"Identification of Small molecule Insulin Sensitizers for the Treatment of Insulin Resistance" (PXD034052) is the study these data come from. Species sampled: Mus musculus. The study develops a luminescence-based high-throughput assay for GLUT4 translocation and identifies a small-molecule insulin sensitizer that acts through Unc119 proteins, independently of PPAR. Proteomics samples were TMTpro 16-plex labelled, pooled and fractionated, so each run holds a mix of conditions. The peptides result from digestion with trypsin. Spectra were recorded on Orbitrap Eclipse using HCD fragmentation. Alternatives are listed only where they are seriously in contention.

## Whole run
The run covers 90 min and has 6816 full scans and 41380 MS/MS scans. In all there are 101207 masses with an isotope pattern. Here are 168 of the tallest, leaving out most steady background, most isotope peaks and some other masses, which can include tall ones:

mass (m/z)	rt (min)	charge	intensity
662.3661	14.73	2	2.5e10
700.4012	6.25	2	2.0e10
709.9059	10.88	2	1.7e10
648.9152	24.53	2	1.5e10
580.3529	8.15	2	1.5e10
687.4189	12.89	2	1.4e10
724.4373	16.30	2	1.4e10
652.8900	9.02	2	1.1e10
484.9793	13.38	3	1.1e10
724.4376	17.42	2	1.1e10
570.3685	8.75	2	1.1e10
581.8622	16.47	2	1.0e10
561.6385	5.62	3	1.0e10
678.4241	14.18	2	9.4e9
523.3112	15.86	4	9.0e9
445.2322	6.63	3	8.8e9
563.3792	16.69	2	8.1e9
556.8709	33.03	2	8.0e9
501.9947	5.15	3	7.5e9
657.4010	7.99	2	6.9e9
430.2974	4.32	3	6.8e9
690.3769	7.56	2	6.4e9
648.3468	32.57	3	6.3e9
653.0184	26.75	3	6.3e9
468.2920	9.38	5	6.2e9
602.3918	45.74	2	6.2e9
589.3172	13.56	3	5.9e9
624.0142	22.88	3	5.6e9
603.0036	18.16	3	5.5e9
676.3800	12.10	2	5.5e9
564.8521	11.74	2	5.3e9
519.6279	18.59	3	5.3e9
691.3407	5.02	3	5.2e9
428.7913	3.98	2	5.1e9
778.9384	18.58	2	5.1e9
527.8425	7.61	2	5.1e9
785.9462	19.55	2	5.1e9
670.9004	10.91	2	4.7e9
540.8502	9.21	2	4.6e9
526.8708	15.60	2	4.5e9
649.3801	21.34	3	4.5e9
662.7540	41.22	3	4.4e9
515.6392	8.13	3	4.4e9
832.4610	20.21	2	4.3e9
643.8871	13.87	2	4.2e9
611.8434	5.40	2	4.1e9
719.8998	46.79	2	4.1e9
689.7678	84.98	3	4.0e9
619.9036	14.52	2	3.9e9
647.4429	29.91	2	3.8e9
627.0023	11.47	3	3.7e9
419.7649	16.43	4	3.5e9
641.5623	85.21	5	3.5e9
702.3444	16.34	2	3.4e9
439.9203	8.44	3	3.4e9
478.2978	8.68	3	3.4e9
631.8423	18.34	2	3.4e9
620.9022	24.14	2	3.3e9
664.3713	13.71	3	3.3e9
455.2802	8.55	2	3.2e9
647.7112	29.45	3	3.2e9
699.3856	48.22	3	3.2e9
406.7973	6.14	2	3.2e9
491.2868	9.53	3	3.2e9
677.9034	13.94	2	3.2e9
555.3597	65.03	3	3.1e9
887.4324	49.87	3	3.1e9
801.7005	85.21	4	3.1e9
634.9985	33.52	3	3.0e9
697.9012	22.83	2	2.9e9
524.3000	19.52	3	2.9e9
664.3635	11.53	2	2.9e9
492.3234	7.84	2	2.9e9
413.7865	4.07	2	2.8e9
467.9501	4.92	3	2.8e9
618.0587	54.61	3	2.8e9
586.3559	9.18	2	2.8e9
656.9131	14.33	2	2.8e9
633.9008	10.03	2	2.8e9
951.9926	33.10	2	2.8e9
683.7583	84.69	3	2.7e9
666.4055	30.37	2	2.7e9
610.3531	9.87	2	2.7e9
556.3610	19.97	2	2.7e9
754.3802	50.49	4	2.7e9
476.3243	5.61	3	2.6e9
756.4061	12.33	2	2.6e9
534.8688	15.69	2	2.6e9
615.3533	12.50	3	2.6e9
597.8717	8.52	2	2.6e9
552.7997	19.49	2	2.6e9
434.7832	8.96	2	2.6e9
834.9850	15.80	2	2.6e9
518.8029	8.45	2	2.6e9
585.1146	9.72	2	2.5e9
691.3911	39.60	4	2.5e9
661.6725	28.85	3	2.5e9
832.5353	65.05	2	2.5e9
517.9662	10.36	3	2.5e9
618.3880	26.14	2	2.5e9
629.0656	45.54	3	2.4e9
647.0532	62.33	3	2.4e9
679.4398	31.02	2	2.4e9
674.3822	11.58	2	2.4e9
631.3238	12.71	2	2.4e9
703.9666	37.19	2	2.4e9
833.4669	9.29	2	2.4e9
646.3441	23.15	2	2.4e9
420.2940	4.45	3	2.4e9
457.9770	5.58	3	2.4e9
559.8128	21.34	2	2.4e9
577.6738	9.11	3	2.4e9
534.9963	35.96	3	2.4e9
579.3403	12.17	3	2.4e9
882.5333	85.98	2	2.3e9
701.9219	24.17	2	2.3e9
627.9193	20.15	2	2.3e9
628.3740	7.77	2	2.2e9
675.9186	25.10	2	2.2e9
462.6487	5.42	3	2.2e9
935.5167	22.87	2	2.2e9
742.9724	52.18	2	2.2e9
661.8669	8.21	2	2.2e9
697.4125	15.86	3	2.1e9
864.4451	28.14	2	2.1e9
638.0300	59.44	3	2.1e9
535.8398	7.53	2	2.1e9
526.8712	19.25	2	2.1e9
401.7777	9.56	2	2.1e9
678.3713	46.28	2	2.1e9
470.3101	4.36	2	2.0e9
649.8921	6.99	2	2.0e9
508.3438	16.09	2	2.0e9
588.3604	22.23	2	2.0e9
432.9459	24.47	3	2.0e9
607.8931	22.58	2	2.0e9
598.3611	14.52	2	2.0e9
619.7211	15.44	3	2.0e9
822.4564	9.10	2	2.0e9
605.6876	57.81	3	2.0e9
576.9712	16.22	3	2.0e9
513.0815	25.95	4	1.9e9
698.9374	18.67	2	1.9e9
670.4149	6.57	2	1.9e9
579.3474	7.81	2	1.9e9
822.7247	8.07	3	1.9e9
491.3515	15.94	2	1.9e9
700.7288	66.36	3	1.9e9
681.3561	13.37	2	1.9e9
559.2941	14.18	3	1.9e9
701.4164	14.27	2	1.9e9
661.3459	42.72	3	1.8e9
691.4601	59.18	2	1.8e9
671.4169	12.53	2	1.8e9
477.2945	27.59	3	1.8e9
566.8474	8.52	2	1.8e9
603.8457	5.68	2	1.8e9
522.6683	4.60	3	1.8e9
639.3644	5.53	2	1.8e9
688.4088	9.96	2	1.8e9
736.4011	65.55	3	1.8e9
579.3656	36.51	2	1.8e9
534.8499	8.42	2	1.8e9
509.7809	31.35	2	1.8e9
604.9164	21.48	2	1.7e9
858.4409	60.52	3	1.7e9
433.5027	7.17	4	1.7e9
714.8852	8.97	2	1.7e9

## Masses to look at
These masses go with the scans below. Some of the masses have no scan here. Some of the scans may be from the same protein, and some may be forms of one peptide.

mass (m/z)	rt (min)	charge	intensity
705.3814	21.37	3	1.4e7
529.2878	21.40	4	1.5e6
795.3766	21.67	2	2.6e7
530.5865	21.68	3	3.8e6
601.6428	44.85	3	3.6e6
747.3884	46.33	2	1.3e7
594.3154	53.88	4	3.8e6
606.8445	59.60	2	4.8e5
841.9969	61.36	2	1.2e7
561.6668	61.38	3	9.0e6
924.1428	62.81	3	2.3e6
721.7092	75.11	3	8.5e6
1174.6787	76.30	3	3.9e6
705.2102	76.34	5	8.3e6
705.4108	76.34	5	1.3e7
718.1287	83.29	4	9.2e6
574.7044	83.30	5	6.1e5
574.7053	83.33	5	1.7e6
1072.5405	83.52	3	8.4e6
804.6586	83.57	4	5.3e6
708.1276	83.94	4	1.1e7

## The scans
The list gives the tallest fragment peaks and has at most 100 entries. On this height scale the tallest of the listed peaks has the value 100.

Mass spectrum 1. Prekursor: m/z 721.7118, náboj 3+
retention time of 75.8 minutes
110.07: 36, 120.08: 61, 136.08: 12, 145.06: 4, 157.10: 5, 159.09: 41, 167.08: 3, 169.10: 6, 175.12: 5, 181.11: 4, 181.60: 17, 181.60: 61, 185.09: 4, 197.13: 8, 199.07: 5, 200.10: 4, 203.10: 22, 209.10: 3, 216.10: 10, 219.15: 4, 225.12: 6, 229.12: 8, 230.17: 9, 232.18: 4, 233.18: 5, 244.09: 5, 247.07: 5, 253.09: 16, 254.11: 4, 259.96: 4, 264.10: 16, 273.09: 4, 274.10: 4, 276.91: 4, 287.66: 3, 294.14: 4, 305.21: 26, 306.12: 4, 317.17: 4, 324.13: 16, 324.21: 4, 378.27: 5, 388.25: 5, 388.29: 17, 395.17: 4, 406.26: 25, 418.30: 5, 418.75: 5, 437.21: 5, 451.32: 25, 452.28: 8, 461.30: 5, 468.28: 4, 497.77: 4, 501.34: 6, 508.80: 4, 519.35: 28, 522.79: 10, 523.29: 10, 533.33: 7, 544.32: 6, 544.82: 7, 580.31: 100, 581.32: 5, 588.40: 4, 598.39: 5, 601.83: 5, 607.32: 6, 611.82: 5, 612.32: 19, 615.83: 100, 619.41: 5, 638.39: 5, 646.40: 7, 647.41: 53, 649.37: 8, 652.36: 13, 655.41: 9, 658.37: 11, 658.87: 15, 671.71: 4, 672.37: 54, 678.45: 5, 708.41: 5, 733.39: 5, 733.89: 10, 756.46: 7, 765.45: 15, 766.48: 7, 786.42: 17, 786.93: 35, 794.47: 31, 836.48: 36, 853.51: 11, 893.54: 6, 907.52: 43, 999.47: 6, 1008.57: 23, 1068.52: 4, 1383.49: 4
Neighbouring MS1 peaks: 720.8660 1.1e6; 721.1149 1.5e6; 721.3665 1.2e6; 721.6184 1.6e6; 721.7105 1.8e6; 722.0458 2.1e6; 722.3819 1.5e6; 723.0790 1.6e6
Interpretation: [TMTpro]-FEALAAHDALVELSGAMN
P(correct): 0.99
Alternatives: none
From: Fumarate hydratase, mitochondrial (Fh, P97807)
Fragment annotation:
110.07	imm H
120.08	imm F
216.10	int SGA
247.07	y2-NH3
264.10	y2
305.21	intact tag
324.13	int AHD
395.17	int AAHD
437.21	int HDAL
452.28	b1
522.79	b7++
523.29	b7++ isotope
580.31	b8++
581.32	b2
615.83	b9++
652.36	b3
672.37	b10++
765.45	b4
786.42	b12++
836.48	b5
907.52	b6

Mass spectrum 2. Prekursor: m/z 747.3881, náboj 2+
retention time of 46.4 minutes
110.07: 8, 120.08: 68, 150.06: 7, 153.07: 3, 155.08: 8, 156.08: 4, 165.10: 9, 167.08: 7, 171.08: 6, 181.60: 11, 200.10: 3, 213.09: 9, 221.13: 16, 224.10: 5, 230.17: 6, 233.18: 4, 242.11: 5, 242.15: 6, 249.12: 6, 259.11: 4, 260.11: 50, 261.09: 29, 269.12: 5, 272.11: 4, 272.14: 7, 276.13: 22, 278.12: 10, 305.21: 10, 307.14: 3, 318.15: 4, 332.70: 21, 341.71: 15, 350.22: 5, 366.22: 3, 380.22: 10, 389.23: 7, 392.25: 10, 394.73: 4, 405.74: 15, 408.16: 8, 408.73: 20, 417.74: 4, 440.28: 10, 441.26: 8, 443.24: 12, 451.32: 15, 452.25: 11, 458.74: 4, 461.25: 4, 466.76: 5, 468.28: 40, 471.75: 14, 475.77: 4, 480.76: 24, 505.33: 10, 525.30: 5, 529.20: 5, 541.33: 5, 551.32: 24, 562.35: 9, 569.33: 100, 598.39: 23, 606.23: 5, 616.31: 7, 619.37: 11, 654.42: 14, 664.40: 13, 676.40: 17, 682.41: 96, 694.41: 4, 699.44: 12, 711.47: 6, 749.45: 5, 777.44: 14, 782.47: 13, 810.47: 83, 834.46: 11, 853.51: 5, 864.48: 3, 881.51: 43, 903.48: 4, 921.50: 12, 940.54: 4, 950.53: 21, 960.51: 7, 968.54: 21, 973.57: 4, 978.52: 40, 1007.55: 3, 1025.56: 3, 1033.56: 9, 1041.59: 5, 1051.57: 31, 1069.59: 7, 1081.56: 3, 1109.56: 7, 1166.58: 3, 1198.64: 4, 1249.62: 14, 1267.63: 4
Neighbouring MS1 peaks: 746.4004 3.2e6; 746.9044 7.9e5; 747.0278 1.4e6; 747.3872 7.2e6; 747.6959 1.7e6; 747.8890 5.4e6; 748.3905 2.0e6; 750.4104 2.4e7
Interpretation: [TMTpro]-YTLQASTFQM
P(correct): 0.99
Alternatives: none
From: Cullin-1 (Cul1, Q9WTX6)
Fragment annotation:
120.08	imm F
150.06	y1
200.10	int QA
221.13	int TF-CO
242.15	int LQ
249.12	int TF
260.11	y2-H2O
261.09	y2-NH3
276.13	int FQ
278.12	y2
305.21	intact tag
408.16	y3-NH3
440.28	a1
468.28	b1
541.33	a2
551.32	b2-H2O
569.33	b2
654.42	a3
664.40	b3-H2O
682.41	b3
782.47	a4
810.47	b4
853.51	a5
864.48	b5-NH3
881.51	b5
940.54	a6
950.53	b6-H2O
968.54	b6
1041.59	a7
1051.57	b7-H2O
1069.59	b7
1198.64	b8-H2O

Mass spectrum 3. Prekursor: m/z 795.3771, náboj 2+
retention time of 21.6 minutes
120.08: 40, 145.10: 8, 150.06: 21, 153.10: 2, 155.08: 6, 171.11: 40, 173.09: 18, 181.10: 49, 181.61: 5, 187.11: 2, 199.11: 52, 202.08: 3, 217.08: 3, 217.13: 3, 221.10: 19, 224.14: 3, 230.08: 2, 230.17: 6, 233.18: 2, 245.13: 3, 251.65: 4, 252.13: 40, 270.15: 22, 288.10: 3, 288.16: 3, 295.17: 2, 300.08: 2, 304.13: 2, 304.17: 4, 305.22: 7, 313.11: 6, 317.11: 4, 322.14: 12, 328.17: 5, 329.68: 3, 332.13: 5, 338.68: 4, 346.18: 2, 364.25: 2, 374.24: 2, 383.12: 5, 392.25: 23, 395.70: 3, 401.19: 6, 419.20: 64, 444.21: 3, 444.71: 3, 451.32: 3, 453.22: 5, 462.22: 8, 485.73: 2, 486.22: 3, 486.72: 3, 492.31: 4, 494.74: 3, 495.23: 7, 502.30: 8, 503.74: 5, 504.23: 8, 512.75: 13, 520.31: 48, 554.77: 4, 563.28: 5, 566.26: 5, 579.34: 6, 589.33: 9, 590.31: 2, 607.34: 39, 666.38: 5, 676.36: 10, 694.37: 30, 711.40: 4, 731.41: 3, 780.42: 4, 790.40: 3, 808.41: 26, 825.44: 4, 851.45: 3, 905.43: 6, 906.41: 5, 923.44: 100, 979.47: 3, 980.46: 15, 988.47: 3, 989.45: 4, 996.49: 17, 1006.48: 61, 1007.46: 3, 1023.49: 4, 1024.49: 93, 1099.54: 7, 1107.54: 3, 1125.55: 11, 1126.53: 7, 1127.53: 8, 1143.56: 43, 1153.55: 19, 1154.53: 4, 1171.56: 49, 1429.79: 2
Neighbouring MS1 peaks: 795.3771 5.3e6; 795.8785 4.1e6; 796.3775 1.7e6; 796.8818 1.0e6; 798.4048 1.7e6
Interpretation: [TMTpro]-SQSSNDTFPTAM
P(correct): 0.99
Alternatives: none
From: Fumarate hydratase, mitochondrial (Fh, P97807)
Fragment annotation:
120.08	imm F
145.10	int TA-CO
150.06	y1
155.08	int TA-H2O
171.11	int PT-CO
173.09	int TA
181.10	int PT-H2O
199.11	int PT
202.08	int SN
217.08	int DT
217.13	int FP-CO
221.10	y2
230.08	int ND
245.13	int FP
252.13	int PTA-H2O
270.15	int PTA
304.13	y3-H2O
305.22	intact tag
317.11	int SND
322.14	y3
328.17	int TFP-H2O
346.18	int TFP
364.25	a1
392.25	b1
401.19	y4-H2O
419.20	y4
492.31	a2
502.30	b2-H2O
520.31	b2
566.26	y5
579.34	a3
589.33	b3-H2O
590.31	b3-NH3
607.34	b3
666.38	a4
676.36	b4-H2O
694.37	b4
780.42	a5
790.40	b5-H2O
808.41	b5
905.43	b6-H2O
906.41	b6-NH3
923.44	b6
996.49	a7
1006.48	b7-H2O
1007.46	b7-NH3
1024.49	b7
1143.56	a8
1153.55	b8-H2O
1154.53	b8-NH3
1171.56	b8

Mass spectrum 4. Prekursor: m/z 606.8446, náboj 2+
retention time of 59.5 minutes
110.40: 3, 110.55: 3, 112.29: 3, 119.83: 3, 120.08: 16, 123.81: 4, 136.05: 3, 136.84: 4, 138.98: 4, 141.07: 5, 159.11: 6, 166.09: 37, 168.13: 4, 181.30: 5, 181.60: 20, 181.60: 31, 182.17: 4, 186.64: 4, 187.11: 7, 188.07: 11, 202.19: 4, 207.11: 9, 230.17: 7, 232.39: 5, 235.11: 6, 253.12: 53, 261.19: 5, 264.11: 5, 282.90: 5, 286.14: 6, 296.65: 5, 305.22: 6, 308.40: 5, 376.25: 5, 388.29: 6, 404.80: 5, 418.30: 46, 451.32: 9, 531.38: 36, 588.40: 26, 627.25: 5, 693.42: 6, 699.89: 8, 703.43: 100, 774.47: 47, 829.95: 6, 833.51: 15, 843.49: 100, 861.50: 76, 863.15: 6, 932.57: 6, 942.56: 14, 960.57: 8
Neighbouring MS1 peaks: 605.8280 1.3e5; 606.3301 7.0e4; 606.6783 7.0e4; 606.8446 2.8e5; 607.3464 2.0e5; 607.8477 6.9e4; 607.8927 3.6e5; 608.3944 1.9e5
Interpretation: [TMTpro]-LLGDASVSF
P(correct): 0.99
Alternatives: none
From: Fumarate hydratase, mitochondrial (Fh, P97807)
Fragment annotation:
120.08	imm F
159.11	int SV-CO
166.09	y1
187.11	int SV
235.11	y2-H2O
253.12	y2
286.14	int LGD
305.22	intact tag
418.30	b1
531.38	b2
588.40	b3
703.43	b4
774.47	b5
833.51	a6
843.49	b6-H2O
861.50	b6
932.57	a7
942.56	b7-H2O
960.57	b7

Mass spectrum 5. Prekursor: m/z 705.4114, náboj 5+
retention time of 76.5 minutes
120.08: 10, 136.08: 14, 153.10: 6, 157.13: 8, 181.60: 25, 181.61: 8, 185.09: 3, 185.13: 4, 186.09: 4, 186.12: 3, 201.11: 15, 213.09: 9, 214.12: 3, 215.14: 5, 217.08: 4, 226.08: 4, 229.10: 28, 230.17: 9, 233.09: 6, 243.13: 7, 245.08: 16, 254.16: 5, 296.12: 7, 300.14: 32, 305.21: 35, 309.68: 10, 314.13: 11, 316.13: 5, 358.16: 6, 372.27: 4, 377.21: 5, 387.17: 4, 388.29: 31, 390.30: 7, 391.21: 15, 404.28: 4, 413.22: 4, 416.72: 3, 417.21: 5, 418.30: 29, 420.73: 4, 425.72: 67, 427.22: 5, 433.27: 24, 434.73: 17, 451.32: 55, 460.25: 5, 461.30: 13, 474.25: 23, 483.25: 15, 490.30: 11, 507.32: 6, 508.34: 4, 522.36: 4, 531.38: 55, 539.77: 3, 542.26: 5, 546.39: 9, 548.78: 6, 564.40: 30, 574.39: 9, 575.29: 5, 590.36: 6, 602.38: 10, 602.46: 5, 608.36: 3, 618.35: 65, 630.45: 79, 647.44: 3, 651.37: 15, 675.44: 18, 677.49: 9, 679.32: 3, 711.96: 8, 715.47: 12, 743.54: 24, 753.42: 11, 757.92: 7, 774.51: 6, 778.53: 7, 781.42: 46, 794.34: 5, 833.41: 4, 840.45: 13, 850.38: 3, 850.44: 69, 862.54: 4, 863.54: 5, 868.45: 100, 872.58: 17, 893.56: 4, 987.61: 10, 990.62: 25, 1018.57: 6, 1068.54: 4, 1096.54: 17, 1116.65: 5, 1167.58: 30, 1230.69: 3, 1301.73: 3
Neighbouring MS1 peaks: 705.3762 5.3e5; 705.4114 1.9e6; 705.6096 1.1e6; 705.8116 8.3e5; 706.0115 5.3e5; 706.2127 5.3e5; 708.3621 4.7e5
Interpretation: [TMTpro]-LLVLEDENANVDEVELK[TMTpro]PDTLIK[TMTpro] at M+1
P(correct): 0.99
Alternatives: none
From: Cullin-1 (Cul1, Q9WTX6)
Fragment annotation:
296.12	int PDT-H2O
305.21	intact tag
314.13	int PDT
358.16	int LED
390.30	a1
418.30	b1
427.22	int PDTL
451.32	y1
531.38	b2
546.39	y2-H2O
564.40	y2
602.46	a3
630.45	b3
675.44	int ELK[TMTpro]
677.49	y3
711.96	y7++
743.54	b4
774.51	int VELK[TMTpro]
778.53	y4
872.58	b5
893.56	y5
987.61	b6
990.62	y6
1116.65	b7
1230.69	b8
1301.73	b9

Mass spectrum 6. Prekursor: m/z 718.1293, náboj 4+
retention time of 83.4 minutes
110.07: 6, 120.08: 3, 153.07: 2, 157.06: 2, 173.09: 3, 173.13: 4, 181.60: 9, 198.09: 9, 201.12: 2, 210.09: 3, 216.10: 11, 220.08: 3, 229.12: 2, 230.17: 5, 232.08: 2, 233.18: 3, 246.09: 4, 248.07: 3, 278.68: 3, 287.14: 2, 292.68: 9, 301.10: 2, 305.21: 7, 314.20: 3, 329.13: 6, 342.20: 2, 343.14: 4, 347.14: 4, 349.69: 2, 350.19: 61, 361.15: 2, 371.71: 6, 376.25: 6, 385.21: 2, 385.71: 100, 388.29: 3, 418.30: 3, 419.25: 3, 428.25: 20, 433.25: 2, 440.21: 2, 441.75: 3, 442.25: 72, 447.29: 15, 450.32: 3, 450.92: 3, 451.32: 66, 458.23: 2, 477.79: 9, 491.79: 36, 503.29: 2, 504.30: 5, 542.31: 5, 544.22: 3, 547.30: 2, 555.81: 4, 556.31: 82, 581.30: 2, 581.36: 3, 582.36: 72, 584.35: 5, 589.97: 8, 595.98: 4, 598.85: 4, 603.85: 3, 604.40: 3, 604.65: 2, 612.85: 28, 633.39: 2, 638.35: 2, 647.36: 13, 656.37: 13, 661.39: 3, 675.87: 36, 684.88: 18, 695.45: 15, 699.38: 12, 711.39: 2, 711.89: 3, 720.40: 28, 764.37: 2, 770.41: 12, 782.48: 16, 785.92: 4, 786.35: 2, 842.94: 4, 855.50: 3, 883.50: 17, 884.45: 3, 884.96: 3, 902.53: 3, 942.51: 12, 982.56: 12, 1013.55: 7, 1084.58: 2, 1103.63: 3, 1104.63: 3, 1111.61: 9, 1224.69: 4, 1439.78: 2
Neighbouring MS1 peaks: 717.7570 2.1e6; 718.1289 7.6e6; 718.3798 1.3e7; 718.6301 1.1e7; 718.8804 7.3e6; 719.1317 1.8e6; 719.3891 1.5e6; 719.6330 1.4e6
Interpretation: [TMTpro]-AAHDALVELSGAMNTAAC[Carbamidomethyl]SLMK[TMTpro]
P(correct): 0.99
Alternatives: none
From: Fumarate hydratase, mitochondrial (Fh, P97807)
Fragment annotation:
110.07	imm H
173.09	int TA
173.13	int LS-CO
198.09	int NT-H2O
201.12	int LS
216.10	int NT
220.08	int C[Carbamidomethyl]S-CO
229.12	int VE
232.08	int AC[Carbamidomethyl]
246.09	int MN
248.07	int C[Carbamidomethyl]S
287.14	int NTA
292.68	b3++
305.21	intact tag
329.13	int MNT-H2O
342.20	int LVE
343.14	int C[Carbamidomethyl]SL-H2O
347.14	int MNT
350.19	b4++
361.15	int C[Carbamidomethyl]SL
376.25	b1
385.71	b5++
433.25	b6-H2O++
442.25	b6++
447.29	b2
451.32	y1
491.79	b7++
547.30	b8-H2O++
556.31	b8++
582.36	y2
584.35	b3
603.85	b9-H2O++
612.85	b9++
647.36	b10-H2O++
656.37	b10++
675.87	b11-H2O++
684.88	b11++
695.45	y3
699.38	b4
711.39	b12-H2O++
711.89	b12-H2O++ isotope
720.40	b12++
770.41	b5
782.48	y4
785.92	b13++
842.94	b14++
855.50	a6
883.50	b6
884.45	b15-H2O++
884.96	b15-H2O++ isotope
942.51	y5
982.56	b7
1013.55	y6
1084.58	y7
1111.61	b8
1224.69	b9
1439.78	b12

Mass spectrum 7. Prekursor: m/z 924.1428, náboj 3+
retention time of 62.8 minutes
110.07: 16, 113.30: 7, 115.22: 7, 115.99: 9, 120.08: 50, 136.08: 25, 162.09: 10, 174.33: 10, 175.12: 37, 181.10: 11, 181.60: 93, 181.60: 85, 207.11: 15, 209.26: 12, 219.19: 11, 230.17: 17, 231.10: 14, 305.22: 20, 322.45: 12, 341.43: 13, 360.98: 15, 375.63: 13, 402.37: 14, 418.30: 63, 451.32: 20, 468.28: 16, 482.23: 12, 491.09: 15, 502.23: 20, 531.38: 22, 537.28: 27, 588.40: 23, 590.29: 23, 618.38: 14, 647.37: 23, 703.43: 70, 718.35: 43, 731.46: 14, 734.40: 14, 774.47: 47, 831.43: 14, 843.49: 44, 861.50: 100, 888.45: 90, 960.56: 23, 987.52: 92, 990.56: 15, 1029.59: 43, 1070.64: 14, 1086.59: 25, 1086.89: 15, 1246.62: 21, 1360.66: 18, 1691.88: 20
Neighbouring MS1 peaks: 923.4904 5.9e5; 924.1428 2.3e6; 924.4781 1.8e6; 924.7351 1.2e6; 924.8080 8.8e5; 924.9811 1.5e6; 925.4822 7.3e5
Against scan 4, this peptide measures about 1557.73 Da heavier. Shared peaks include that scan's b1, b2, b3, b4, b5, b6 and b7.
Interpretation: [TMTpro]-LLGDASVSFTDNC[Carbamidomethyl]VVGIQANTER
P(correct): 0.99
Alternatives: none
From: Fumarate hydratase, mitochondrial (Fh, P97807)
Fragment annotation:
120.08	imm F
175.12	y1
231.10	int TE
305.22	intact tag
418.30	b1
502.23	y4-NH3
531.38	b2
588.40	b3
590.29	y5
703.43	b4
718.35	y6
774.47	b5
831.43	y7
843.49	b6-H2O
861.50	b6
888.45	y8
960.56	b7
987.52	y9
1029.59	b8-H2O
1086.59	y10
1246.62	y11
1360.66	y12

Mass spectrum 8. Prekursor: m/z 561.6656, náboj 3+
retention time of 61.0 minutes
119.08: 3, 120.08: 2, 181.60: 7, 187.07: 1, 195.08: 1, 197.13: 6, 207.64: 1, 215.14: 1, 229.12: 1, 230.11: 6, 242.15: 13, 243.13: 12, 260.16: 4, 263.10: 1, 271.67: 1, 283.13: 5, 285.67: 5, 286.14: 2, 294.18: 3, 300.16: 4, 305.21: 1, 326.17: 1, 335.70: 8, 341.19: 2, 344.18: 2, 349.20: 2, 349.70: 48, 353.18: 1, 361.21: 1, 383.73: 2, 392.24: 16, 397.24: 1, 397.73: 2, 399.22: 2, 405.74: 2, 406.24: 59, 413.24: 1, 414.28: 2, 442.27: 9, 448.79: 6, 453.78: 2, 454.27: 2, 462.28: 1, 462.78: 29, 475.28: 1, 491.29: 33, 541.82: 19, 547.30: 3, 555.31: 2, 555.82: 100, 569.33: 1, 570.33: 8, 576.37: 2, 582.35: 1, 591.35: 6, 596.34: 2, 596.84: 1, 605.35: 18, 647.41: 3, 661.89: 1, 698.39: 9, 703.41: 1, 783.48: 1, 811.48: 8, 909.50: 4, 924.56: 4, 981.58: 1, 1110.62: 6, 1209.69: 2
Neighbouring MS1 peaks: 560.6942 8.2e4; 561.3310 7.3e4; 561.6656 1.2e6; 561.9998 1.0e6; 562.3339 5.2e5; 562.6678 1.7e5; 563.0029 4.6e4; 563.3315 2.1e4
Interpretation: [TMTpro]-HQQLLGEVLTQL
P(correct): 0.99
Alternatives: none
From: Cullin-1 (Cul1, Q9WTX6)
Fragment annotation:
187.07	int GE
197.13	int LT-H2O
215.14	int LT
229.12	int EV
230.11	int TQ
242.15	y2-H2O
243.13	y2-NH3
260.16	y2
285.67	b2++
286.14	int GEV
300.16	int LGE
305.21	intact tag
341.19	b3-NH3++
344.18	y3-NH3
349.70	b3++
361.21	y3
397.24	b4-H2O++
397.73	b4-NH3++
399.22	int LGEV
406.24	b4++
413.24	int LLGE
414.28	a1
442.27	b1
453.78	b5-H2O++
454.27	b5-NH3++
462.78	b5++
491.29	b6++
547.30	b7-NH3++
555.82	b7++
570.33	b2
596.34	b8-H2O++
596.84	b8-NH3++
605.35	b8++
661.89	b9++
698.39	b3
703.41	b10-H2O++
783.48	a4
811.48	b4
924.56	b5
981.58	b6
1110.62	b7
1209.69	b8

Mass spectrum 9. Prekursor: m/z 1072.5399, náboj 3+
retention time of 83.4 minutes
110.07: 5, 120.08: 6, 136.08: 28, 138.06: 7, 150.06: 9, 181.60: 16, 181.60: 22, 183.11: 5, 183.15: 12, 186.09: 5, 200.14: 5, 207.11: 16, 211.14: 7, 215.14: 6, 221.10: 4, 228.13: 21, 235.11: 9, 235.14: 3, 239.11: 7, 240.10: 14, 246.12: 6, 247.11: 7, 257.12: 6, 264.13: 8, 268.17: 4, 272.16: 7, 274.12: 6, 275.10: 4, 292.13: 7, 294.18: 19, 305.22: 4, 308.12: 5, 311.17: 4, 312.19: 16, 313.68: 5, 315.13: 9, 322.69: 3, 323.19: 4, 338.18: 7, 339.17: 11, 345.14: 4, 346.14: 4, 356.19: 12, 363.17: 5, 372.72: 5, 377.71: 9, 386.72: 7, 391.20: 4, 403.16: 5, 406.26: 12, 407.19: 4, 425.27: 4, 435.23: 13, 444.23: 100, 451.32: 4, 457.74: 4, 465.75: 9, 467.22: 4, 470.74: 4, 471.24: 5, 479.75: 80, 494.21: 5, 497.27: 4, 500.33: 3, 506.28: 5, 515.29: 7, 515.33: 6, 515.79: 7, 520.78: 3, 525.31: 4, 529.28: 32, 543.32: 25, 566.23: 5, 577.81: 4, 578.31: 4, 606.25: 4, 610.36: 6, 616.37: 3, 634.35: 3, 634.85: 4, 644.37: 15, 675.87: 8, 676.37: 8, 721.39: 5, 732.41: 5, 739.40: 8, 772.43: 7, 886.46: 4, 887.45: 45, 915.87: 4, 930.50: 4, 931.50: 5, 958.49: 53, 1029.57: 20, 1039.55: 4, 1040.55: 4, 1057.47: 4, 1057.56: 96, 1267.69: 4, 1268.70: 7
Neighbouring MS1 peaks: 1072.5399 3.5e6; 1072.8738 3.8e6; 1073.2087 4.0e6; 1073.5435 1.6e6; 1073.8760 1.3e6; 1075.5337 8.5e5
Interpretation: [TMTpro]-THTQDAVPLTLGQEFSGYVQQVQYAM
P(correct): 0.90
Alternatives: none
From: Fumarate hydratase, mitochondrial (Fh, P97807)
Fragment annotation:
110.07	imm H
120.08	imm F
136.08	imm Y
150.06	y1
183.15	int PL-CO
186.09	int GQ
200.14	int VQ-CO
207.11	int FS-CO
211.14	int PL
215.14	int LT
221.10	y2
228.13	int VQ
235.11	int FS
239.11	int HT
257.12	int QQ
264.13	int QY-CO
268.17	int AVP
272.16	b2++
292.13	int QY
294.18	int PLT-H2O
305.22	intact tag
308.12	int SGY
312.19	int PLT
313.68	b3-H2O++
315.13	int QDA
322.69	b3++
345.14	int TQD
356.19	int VQQ
363.17	int QYA
377.71	b4-H2O++
386.72	b4++
391.20	int YVQ
406.26	b1
407.19	int SGYV
425.27	int PLTL
435.23	b5-H2O++
444.23	b5++
470.74	b6-H2O++
471.24	b6-H2O++ isotope
479.75	b6++
494.21	y4-H2O
515.33	a2
525.31	b2-H2O
529.28	b7++
543.32	b2
577.81	b8++
578.31	b8++ isotope
610.36	int PLTLGQ
616.37	a3
634.35	b9++
634.85	b9++ isotope
644.37	b3
675.87	b10-H2O++
676.37	b10-H2O++ isotope
732.41	b11-H2O++
772.43	b4
887.45	b5
930.50	a6
931.50	a6 isotope
958.49	b6
1029.57	a7
1039.55	b7-H2O
1040.55	b7-H2O isotope
1057.56	b7
1267.69	b9

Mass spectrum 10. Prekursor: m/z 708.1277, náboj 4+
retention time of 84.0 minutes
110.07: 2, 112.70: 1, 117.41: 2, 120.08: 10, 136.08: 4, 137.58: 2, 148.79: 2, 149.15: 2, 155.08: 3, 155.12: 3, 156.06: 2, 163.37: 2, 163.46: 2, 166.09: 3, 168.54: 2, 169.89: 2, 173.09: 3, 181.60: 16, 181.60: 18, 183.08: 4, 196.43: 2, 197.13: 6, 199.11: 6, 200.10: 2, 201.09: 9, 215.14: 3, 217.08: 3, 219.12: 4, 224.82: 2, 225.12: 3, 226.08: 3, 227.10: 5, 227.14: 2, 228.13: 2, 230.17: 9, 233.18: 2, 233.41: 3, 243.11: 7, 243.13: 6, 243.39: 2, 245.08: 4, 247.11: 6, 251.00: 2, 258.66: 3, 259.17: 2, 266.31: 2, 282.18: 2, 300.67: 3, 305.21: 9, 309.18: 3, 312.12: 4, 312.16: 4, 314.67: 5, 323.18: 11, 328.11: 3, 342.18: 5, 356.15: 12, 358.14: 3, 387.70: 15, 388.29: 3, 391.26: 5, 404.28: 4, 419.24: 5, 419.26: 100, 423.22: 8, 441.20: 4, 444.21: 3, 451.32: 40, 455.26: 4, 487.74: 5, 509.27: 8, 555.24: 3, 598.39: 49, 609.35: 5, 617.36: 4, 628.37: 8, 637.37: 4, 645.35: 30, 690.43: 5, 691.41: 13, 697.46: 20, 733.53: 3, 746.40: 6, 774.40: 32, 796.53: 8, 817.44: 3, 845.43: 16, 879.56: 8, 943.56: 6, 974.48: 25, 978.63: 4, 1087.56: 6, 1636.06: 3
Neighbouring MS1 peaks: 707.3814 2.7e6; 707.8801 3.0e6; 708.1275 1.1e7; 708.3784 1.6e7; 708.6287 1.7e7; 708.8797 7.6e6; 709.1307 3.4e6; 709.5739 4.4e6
Interpretation: [TMTpro]-NPEEAELEDTLNQVM[Oxidation]VVFK[TMTpro]
P(correct): 0.99
Alternatives: none
From: Cullin-1 (Cul1, Q9WTX6)
Fragment annotation:
120.08	imm F
173.09	int EA-CO
183.08	int EA-H2O
197.13	int TL-H2O
199.11	int PE-CO
201.09	int EA
215.14	int TL
217.08	int DT
219.12	int VM[Oxidation]-CO
225.12	int EL-H2O
227.10	int PE
228.13	int LN
243.11	int NQ
243.13	int EL
245.08	int ED
247.11	int VM[Oxidation]
305.21	intact tag
342.18	int NQV
356.15	int PEE
391.26	a1
419.26	b1
444.21	int DTLN
451.32	y1
455.26	int LNQV
598.39	y2
617.36	a3
645.35	b3
697.46	y3
746.40	a4
774.40	b4
796.53	y4
817.44	a5
845.43	b5
879.56	y5-CH4SO
943.56	y5
974.48	b6
978.63	y6-CH4SO
1087.56	b7

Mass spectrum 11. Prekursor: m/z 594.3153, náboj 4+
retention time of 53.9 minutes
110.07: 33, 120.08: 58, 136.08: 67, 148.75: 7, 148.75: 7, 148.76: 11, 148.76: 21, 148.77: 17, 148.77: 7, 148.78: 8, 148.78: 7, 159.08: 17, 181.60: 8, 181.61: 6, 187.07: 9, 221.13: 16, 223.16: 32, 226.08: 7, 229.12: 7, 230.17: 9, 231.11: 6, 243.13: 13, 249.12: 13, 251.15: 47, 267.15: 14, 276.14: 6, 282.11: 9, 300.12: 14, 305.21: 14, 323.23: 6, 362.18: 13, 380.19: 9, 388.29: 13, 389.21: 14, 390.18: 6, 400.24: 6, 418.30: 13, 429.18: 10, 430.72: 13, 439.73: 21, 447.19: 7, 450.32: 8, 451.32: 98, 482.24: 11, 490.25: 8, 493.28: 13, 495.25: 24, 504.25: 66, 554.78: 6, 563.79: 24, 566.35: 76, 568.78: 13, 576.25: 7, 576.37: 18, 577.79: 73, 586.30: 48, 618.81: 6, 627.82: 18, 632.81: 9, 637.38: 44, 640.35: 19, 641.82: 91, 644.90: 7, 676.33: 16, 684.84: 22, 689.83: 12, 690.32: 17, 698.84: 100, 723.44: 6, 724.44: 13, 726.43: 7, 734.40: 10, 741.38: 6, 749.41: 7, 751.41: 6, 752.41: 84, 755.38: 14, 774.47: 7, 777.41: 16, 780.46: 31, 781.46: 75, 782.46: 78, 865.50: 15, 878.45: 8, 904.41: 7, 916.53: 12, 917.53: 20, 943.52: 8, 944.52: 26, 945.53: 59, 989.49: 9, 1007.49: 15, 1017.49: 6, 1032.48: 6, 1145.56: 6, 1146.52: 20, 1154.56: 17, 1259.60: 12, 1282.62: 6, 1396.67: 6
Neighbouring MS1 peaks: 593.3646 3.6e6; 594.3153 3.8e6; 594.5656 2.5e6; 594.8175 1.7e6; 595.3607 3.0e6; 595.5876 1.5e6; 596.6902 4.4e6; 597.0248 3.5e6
Interpretation: HLEIFHTEFQNLLDADK[TMTpro]
P(correct): 0.99
Alternatives: none
From: Cullin-1 (Cul1, Q9WTX6)
Fragment annotation:
110.07	imm H
120.08	imm F
159.08	int DA-CO
187.07	int DA
223.16	a2
229.12	int LD
243.13	int LE
251.15	b2
276.14	int FQ
305.21	intact tag
362.18	b3-H2O
380.19	b3
389.21	b6++
390.18	int FQN
430.72	b7-H2O++
439.73	b7++
451.32	y1
493.28	b4
495.25	b8-H2O++
504.25	b8++
566.35	y2
568.78	b9-H2O++
577.79	b9++
632.81	b10-H2O++
637.38	y3
640.35	b5
641.82	b10++
689.83	b11-H2O++
690.32	b11-NH3++
698.84	b11++
734.40	y4-H2O
749.41	a6
752.41	y4
755.38	b12++
777.41	b6
865.50	y5
878.45	b7
989.49	b8-H2O
1007.49	b8
1154.56	b9
1282.62	b10
1396.67	b11

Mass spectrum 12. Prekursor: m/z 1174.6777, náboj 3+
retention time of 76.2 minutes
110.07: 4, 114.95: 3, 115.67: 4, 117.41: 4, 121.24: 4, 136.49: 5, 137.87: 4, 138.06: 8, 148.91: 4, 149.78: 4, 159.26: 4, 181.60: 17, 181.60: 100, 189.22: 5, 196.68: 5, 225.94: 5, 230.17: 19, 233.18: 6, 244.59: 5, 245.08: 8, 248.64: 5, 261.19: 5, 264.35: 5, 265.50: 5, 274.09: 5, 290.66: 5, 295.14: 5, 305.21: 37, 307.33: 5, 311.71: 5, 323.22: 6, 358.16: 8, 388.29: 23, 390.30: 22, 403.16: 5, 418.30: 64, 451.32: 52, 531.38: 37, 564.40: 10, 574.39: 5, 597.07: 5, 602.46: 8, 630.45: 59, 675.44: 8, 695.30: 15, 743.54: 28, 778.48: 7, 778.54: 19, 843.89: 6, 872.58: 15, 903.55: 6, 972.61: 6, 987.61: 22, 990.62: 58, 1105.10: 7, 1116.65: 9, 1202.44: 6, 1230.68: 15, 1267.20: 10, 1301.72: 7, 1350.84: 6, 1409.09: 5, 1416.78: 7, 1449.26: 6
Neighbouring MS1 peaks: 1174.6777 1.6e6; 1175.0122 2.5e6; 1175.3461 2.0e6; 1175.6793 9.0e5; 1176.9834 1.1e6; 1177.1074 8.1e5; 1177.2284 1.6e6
Interpretation: [TMTpro]-LLVLEDENANVDEVELK[TMTpro]PDTLIK[TMTpro]
P(correct): 0.99
Alternatives: none
From: Cullin-1 (Cul1, Q9WTX6)
Fragment annotation:
245.08	int ED
305.21	intact tag
358.16	int LED
390.30	a1
418.30	b1
451.32	y1
531.38	b2
564.40	y2
602.46	a3
630.45	b3
675.44	int ELK[TMTpro]
743.54	b4
778.54	y4
872.58	b5
972.61	y6-H2O
987.61	b6
990.62	y6
1116.65	b7
1230.68	b8
1301.72	b9

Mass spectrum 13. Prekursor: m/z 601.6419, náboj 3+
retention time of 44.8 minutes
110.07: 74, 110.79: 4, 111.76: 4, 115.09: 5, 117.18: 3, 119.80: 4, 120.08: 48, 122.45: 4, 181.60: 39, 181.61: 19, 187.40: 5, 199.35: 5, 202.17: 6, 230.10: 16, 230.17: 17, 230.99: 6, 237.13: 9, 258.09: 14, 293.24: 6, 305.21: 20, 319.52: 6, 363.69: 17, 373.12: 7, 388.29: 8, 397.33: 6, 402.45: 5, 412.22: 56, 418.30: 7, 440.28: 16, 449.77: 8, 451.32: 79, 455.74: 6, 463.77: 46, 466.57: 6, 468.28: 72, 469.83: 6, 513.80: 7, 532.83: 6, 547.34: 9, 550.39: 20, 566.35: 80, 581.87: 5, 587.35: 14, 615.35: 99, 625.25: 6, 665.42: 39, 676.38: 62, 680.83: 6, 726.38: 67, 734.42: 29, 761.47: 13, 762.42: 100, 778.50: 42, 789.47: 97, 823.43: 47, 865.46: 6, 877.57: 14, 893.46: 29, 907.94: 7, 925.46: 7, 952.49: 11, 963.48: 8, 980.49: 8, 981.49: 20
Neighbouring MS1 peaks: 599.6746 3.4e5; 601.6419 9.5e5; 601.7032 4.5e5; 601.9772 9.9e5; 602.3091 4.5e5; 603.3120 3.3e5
Interpretation: [TMTpro]-YFFMSPC[Carbamidomethyl]DK[TMTpro]
P(correct): 0.99
Alternatives: none
From: Mucolipin-1 (Mcoln1, Q99J21)
Fragment annotation:
120.08	imm F
230.10	int PC[Carbamidomethyl]-CO
258.09	int PC[Carbamidomethyl]
305.21	intact tag
363.69	y3++
373.12	int PC[Carbamidomethyl]D
412.22	y4++
440.28	a1
451.32	y1
455.74	y5++
468.28	b1
566.35	y2
587.35	a2
615.35	b2
726.38	y3
734.42	a3
762.42	b3
823.43	y4
865.46	a4
893.46	b4
952.49	a5
980.49	b5

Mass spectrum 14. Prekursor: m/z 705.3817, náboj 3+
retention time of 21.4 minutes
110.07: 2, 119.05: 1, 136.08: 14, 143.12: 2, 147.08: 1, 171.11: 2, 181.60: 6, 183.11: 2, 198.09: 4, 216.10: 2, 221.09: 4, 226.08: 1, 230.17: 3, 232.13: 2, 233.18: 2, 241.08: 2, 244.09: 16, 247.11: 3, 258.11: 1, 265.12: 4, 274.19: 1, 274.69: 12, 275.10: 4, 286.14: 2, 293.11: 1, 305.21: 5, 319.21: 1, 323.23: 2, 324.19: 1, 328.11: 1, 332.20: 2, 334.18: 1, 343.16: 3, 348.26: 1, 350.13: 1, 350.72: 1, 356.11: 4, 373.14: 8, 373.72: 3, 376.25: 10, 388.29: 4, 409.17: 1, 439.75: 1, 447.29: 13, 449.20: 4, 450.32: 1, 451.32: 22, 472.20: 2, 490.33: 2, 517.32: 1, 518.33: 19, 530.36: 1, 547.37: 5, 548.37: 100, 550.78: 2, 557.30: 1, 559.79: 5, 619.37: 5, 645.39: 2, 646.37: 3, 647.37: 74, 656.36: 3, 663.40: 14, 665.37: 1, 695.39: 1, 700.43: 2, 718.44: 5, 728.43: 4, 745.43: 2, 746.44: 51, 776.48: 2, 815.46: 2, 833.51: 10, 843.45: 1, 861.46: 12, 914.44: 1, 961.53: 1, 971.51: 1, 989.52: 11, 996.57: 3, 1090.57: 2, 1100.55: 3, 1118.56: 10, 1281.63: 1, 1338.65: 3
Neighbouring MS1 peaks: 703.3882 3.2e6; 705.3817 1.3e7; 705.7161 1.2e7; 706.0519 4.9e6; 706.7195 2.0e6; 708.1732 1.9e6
Interpretation: [TMTpro]-AAAEVN[Deamidated]QEYGLDPK[TMTpro]
P(correct): 0.99
Alternatives: none
From: Fumarate hydratase, mitochondrial (Fh, P97807)
Fragment annotation:
136.08	imm Y
143.12	int GL-CO
171.11	int GL
216.10	int N[Deamidated]Q-CO
221.09	int YG
244.09	int N[Deamidated]Q
258.11	int QE
265.12	int EY-CO
274.69	y2++
275.10	int EY-H2O
286.14	int GLD
293.11	int EY
305.21	intact tag
332.20	y3++
334.18	int YGL
343.16	int VN[Deamidated]Q
348.26	a1
350.13	int EYG
373.14	int N[Deamidated]QE
376.25	b1
447.29	b2
449.20	int YGLD
451.32	y1
472.20	int EVN[Deamidated]Q
490.33	a3
518.33	b3
530.36	y2-H2O
548.37	y2
619.37	a4
645.39	y3-H2O
646.37	y3-NH3
647.37	b4
663.40	y3
718.44	a5
728.43	b5-H2O
746.44	b5
776.48	y4
833.51	y5
843.45	b6-H2O
861.46	b6
961.53	a7
971.51	b7-H2O
989.52	b7
996.57	y6
1090.57	a8
1100.55	b8-H2O
1118.56	b8
1281.63	b9
1338.65	b10

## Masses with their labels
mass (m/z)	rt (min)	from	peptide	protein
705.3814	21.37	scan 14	[TMTpro]-AAAEVN[Deamidated]QEYGLDPK[TMTpro]	Fh
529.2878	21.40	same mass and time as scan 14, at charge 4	[TMTpro]-AAAEVN[Deamidated]QEYGLDPK[TMTpro]	Fh
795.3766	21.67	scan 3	[TMTpro]-SQSSNDTFPTAM	Fh
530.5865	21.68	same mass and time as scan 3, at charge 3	[TMTpro]-SQSSNDTFPTAM	Fh
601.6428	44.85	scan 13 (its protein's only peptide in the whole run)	[TMTpro]-YFFMSPC[Carbamidomethyl]DK[TMTpro]	Mcoln1 (rests on one peptide)
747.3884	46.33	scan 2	[TMTpro]-YTLQASTFQM	Cul1
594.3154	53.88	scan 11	HLEIFHTEFQNLLDADK[TMTpro]	Cul1
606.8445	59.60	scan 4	[TMTpro]-LLGDASVSF	Fh
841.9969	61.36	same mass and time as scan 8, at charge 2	[TMTpro]-HQQLLGEVLTQL	Cul1
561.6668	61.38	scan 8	[TMTpro]-HQQLLGEVLTQL	Cul1
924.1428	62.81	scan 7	[TMTpro]-LLGDASVSFTDNC[Carbamidomethyl]VVGIQANTER	Fh
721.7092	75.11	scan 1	[TMTpro]-FEALAAHDALVELSGAMN	Fh
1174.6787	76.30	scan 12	[TMTpro]-LLVLEDENANVDEVELK[TMTpro]PDTLIK[TMTpro]	Cul1
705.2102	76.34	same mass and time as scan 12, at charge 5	[TMTpro]-LLVLEDENANVDEVELK[TMTpro]PDTLIK[TMTpro]	Cul1
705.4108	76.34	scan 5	[TMTpro]-LLVLEDENANVDEVELK[TMTpro]PDTLIK[TMTpro] at M+1	Cul1
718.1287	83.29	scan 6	[TMTpro]-AAHDALVELSGAMNTAAC[Carbamidomethyl]SLMK[TMTpro]	Fh
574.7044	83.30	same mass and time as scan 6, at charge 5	[TMTpro]-AAHDALVELSGAMNTAAC[Carbamidomethyl]SLMK[TMTpro]	Fh
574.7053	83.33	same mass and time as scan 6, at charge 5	[TMTpro]-AAHDALVELSGAMNTAAC[Carbamidomethyl]SLMK[TMTpro]	Fh
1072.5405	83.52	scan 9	[TMTpro]-THTQDAVPLTLGQEFSGYVQQVQYAM	Fh
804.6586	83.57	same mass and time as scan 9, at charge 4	[TMTpro]-THTQDAVPLTLGQEFSGYVQQVQYAM	Fh
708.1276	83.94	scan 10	[TMTpro]-NPEEAELEDTLNQVM[Oxidation]VVFK[TMTpro]	Cul1

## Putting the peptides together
- Scans 1, 3, 4, 6, 7, 9 and 14: 7 peptides of Fumarate hydratase, mitochondrial (Fh, P97807). These scans cover residues 99-112, 181-192, 231-256, 309-334 and 419-441 of its 507 residues.
- Scans 2, 5, 8, 10, 11 and 12: 5 peptides of Cullin-1 (Cul1, Q9WTX6). These scans cover residues 299-315, 436-454, 599-608, 648-670 and 727-738 of its 776 residues.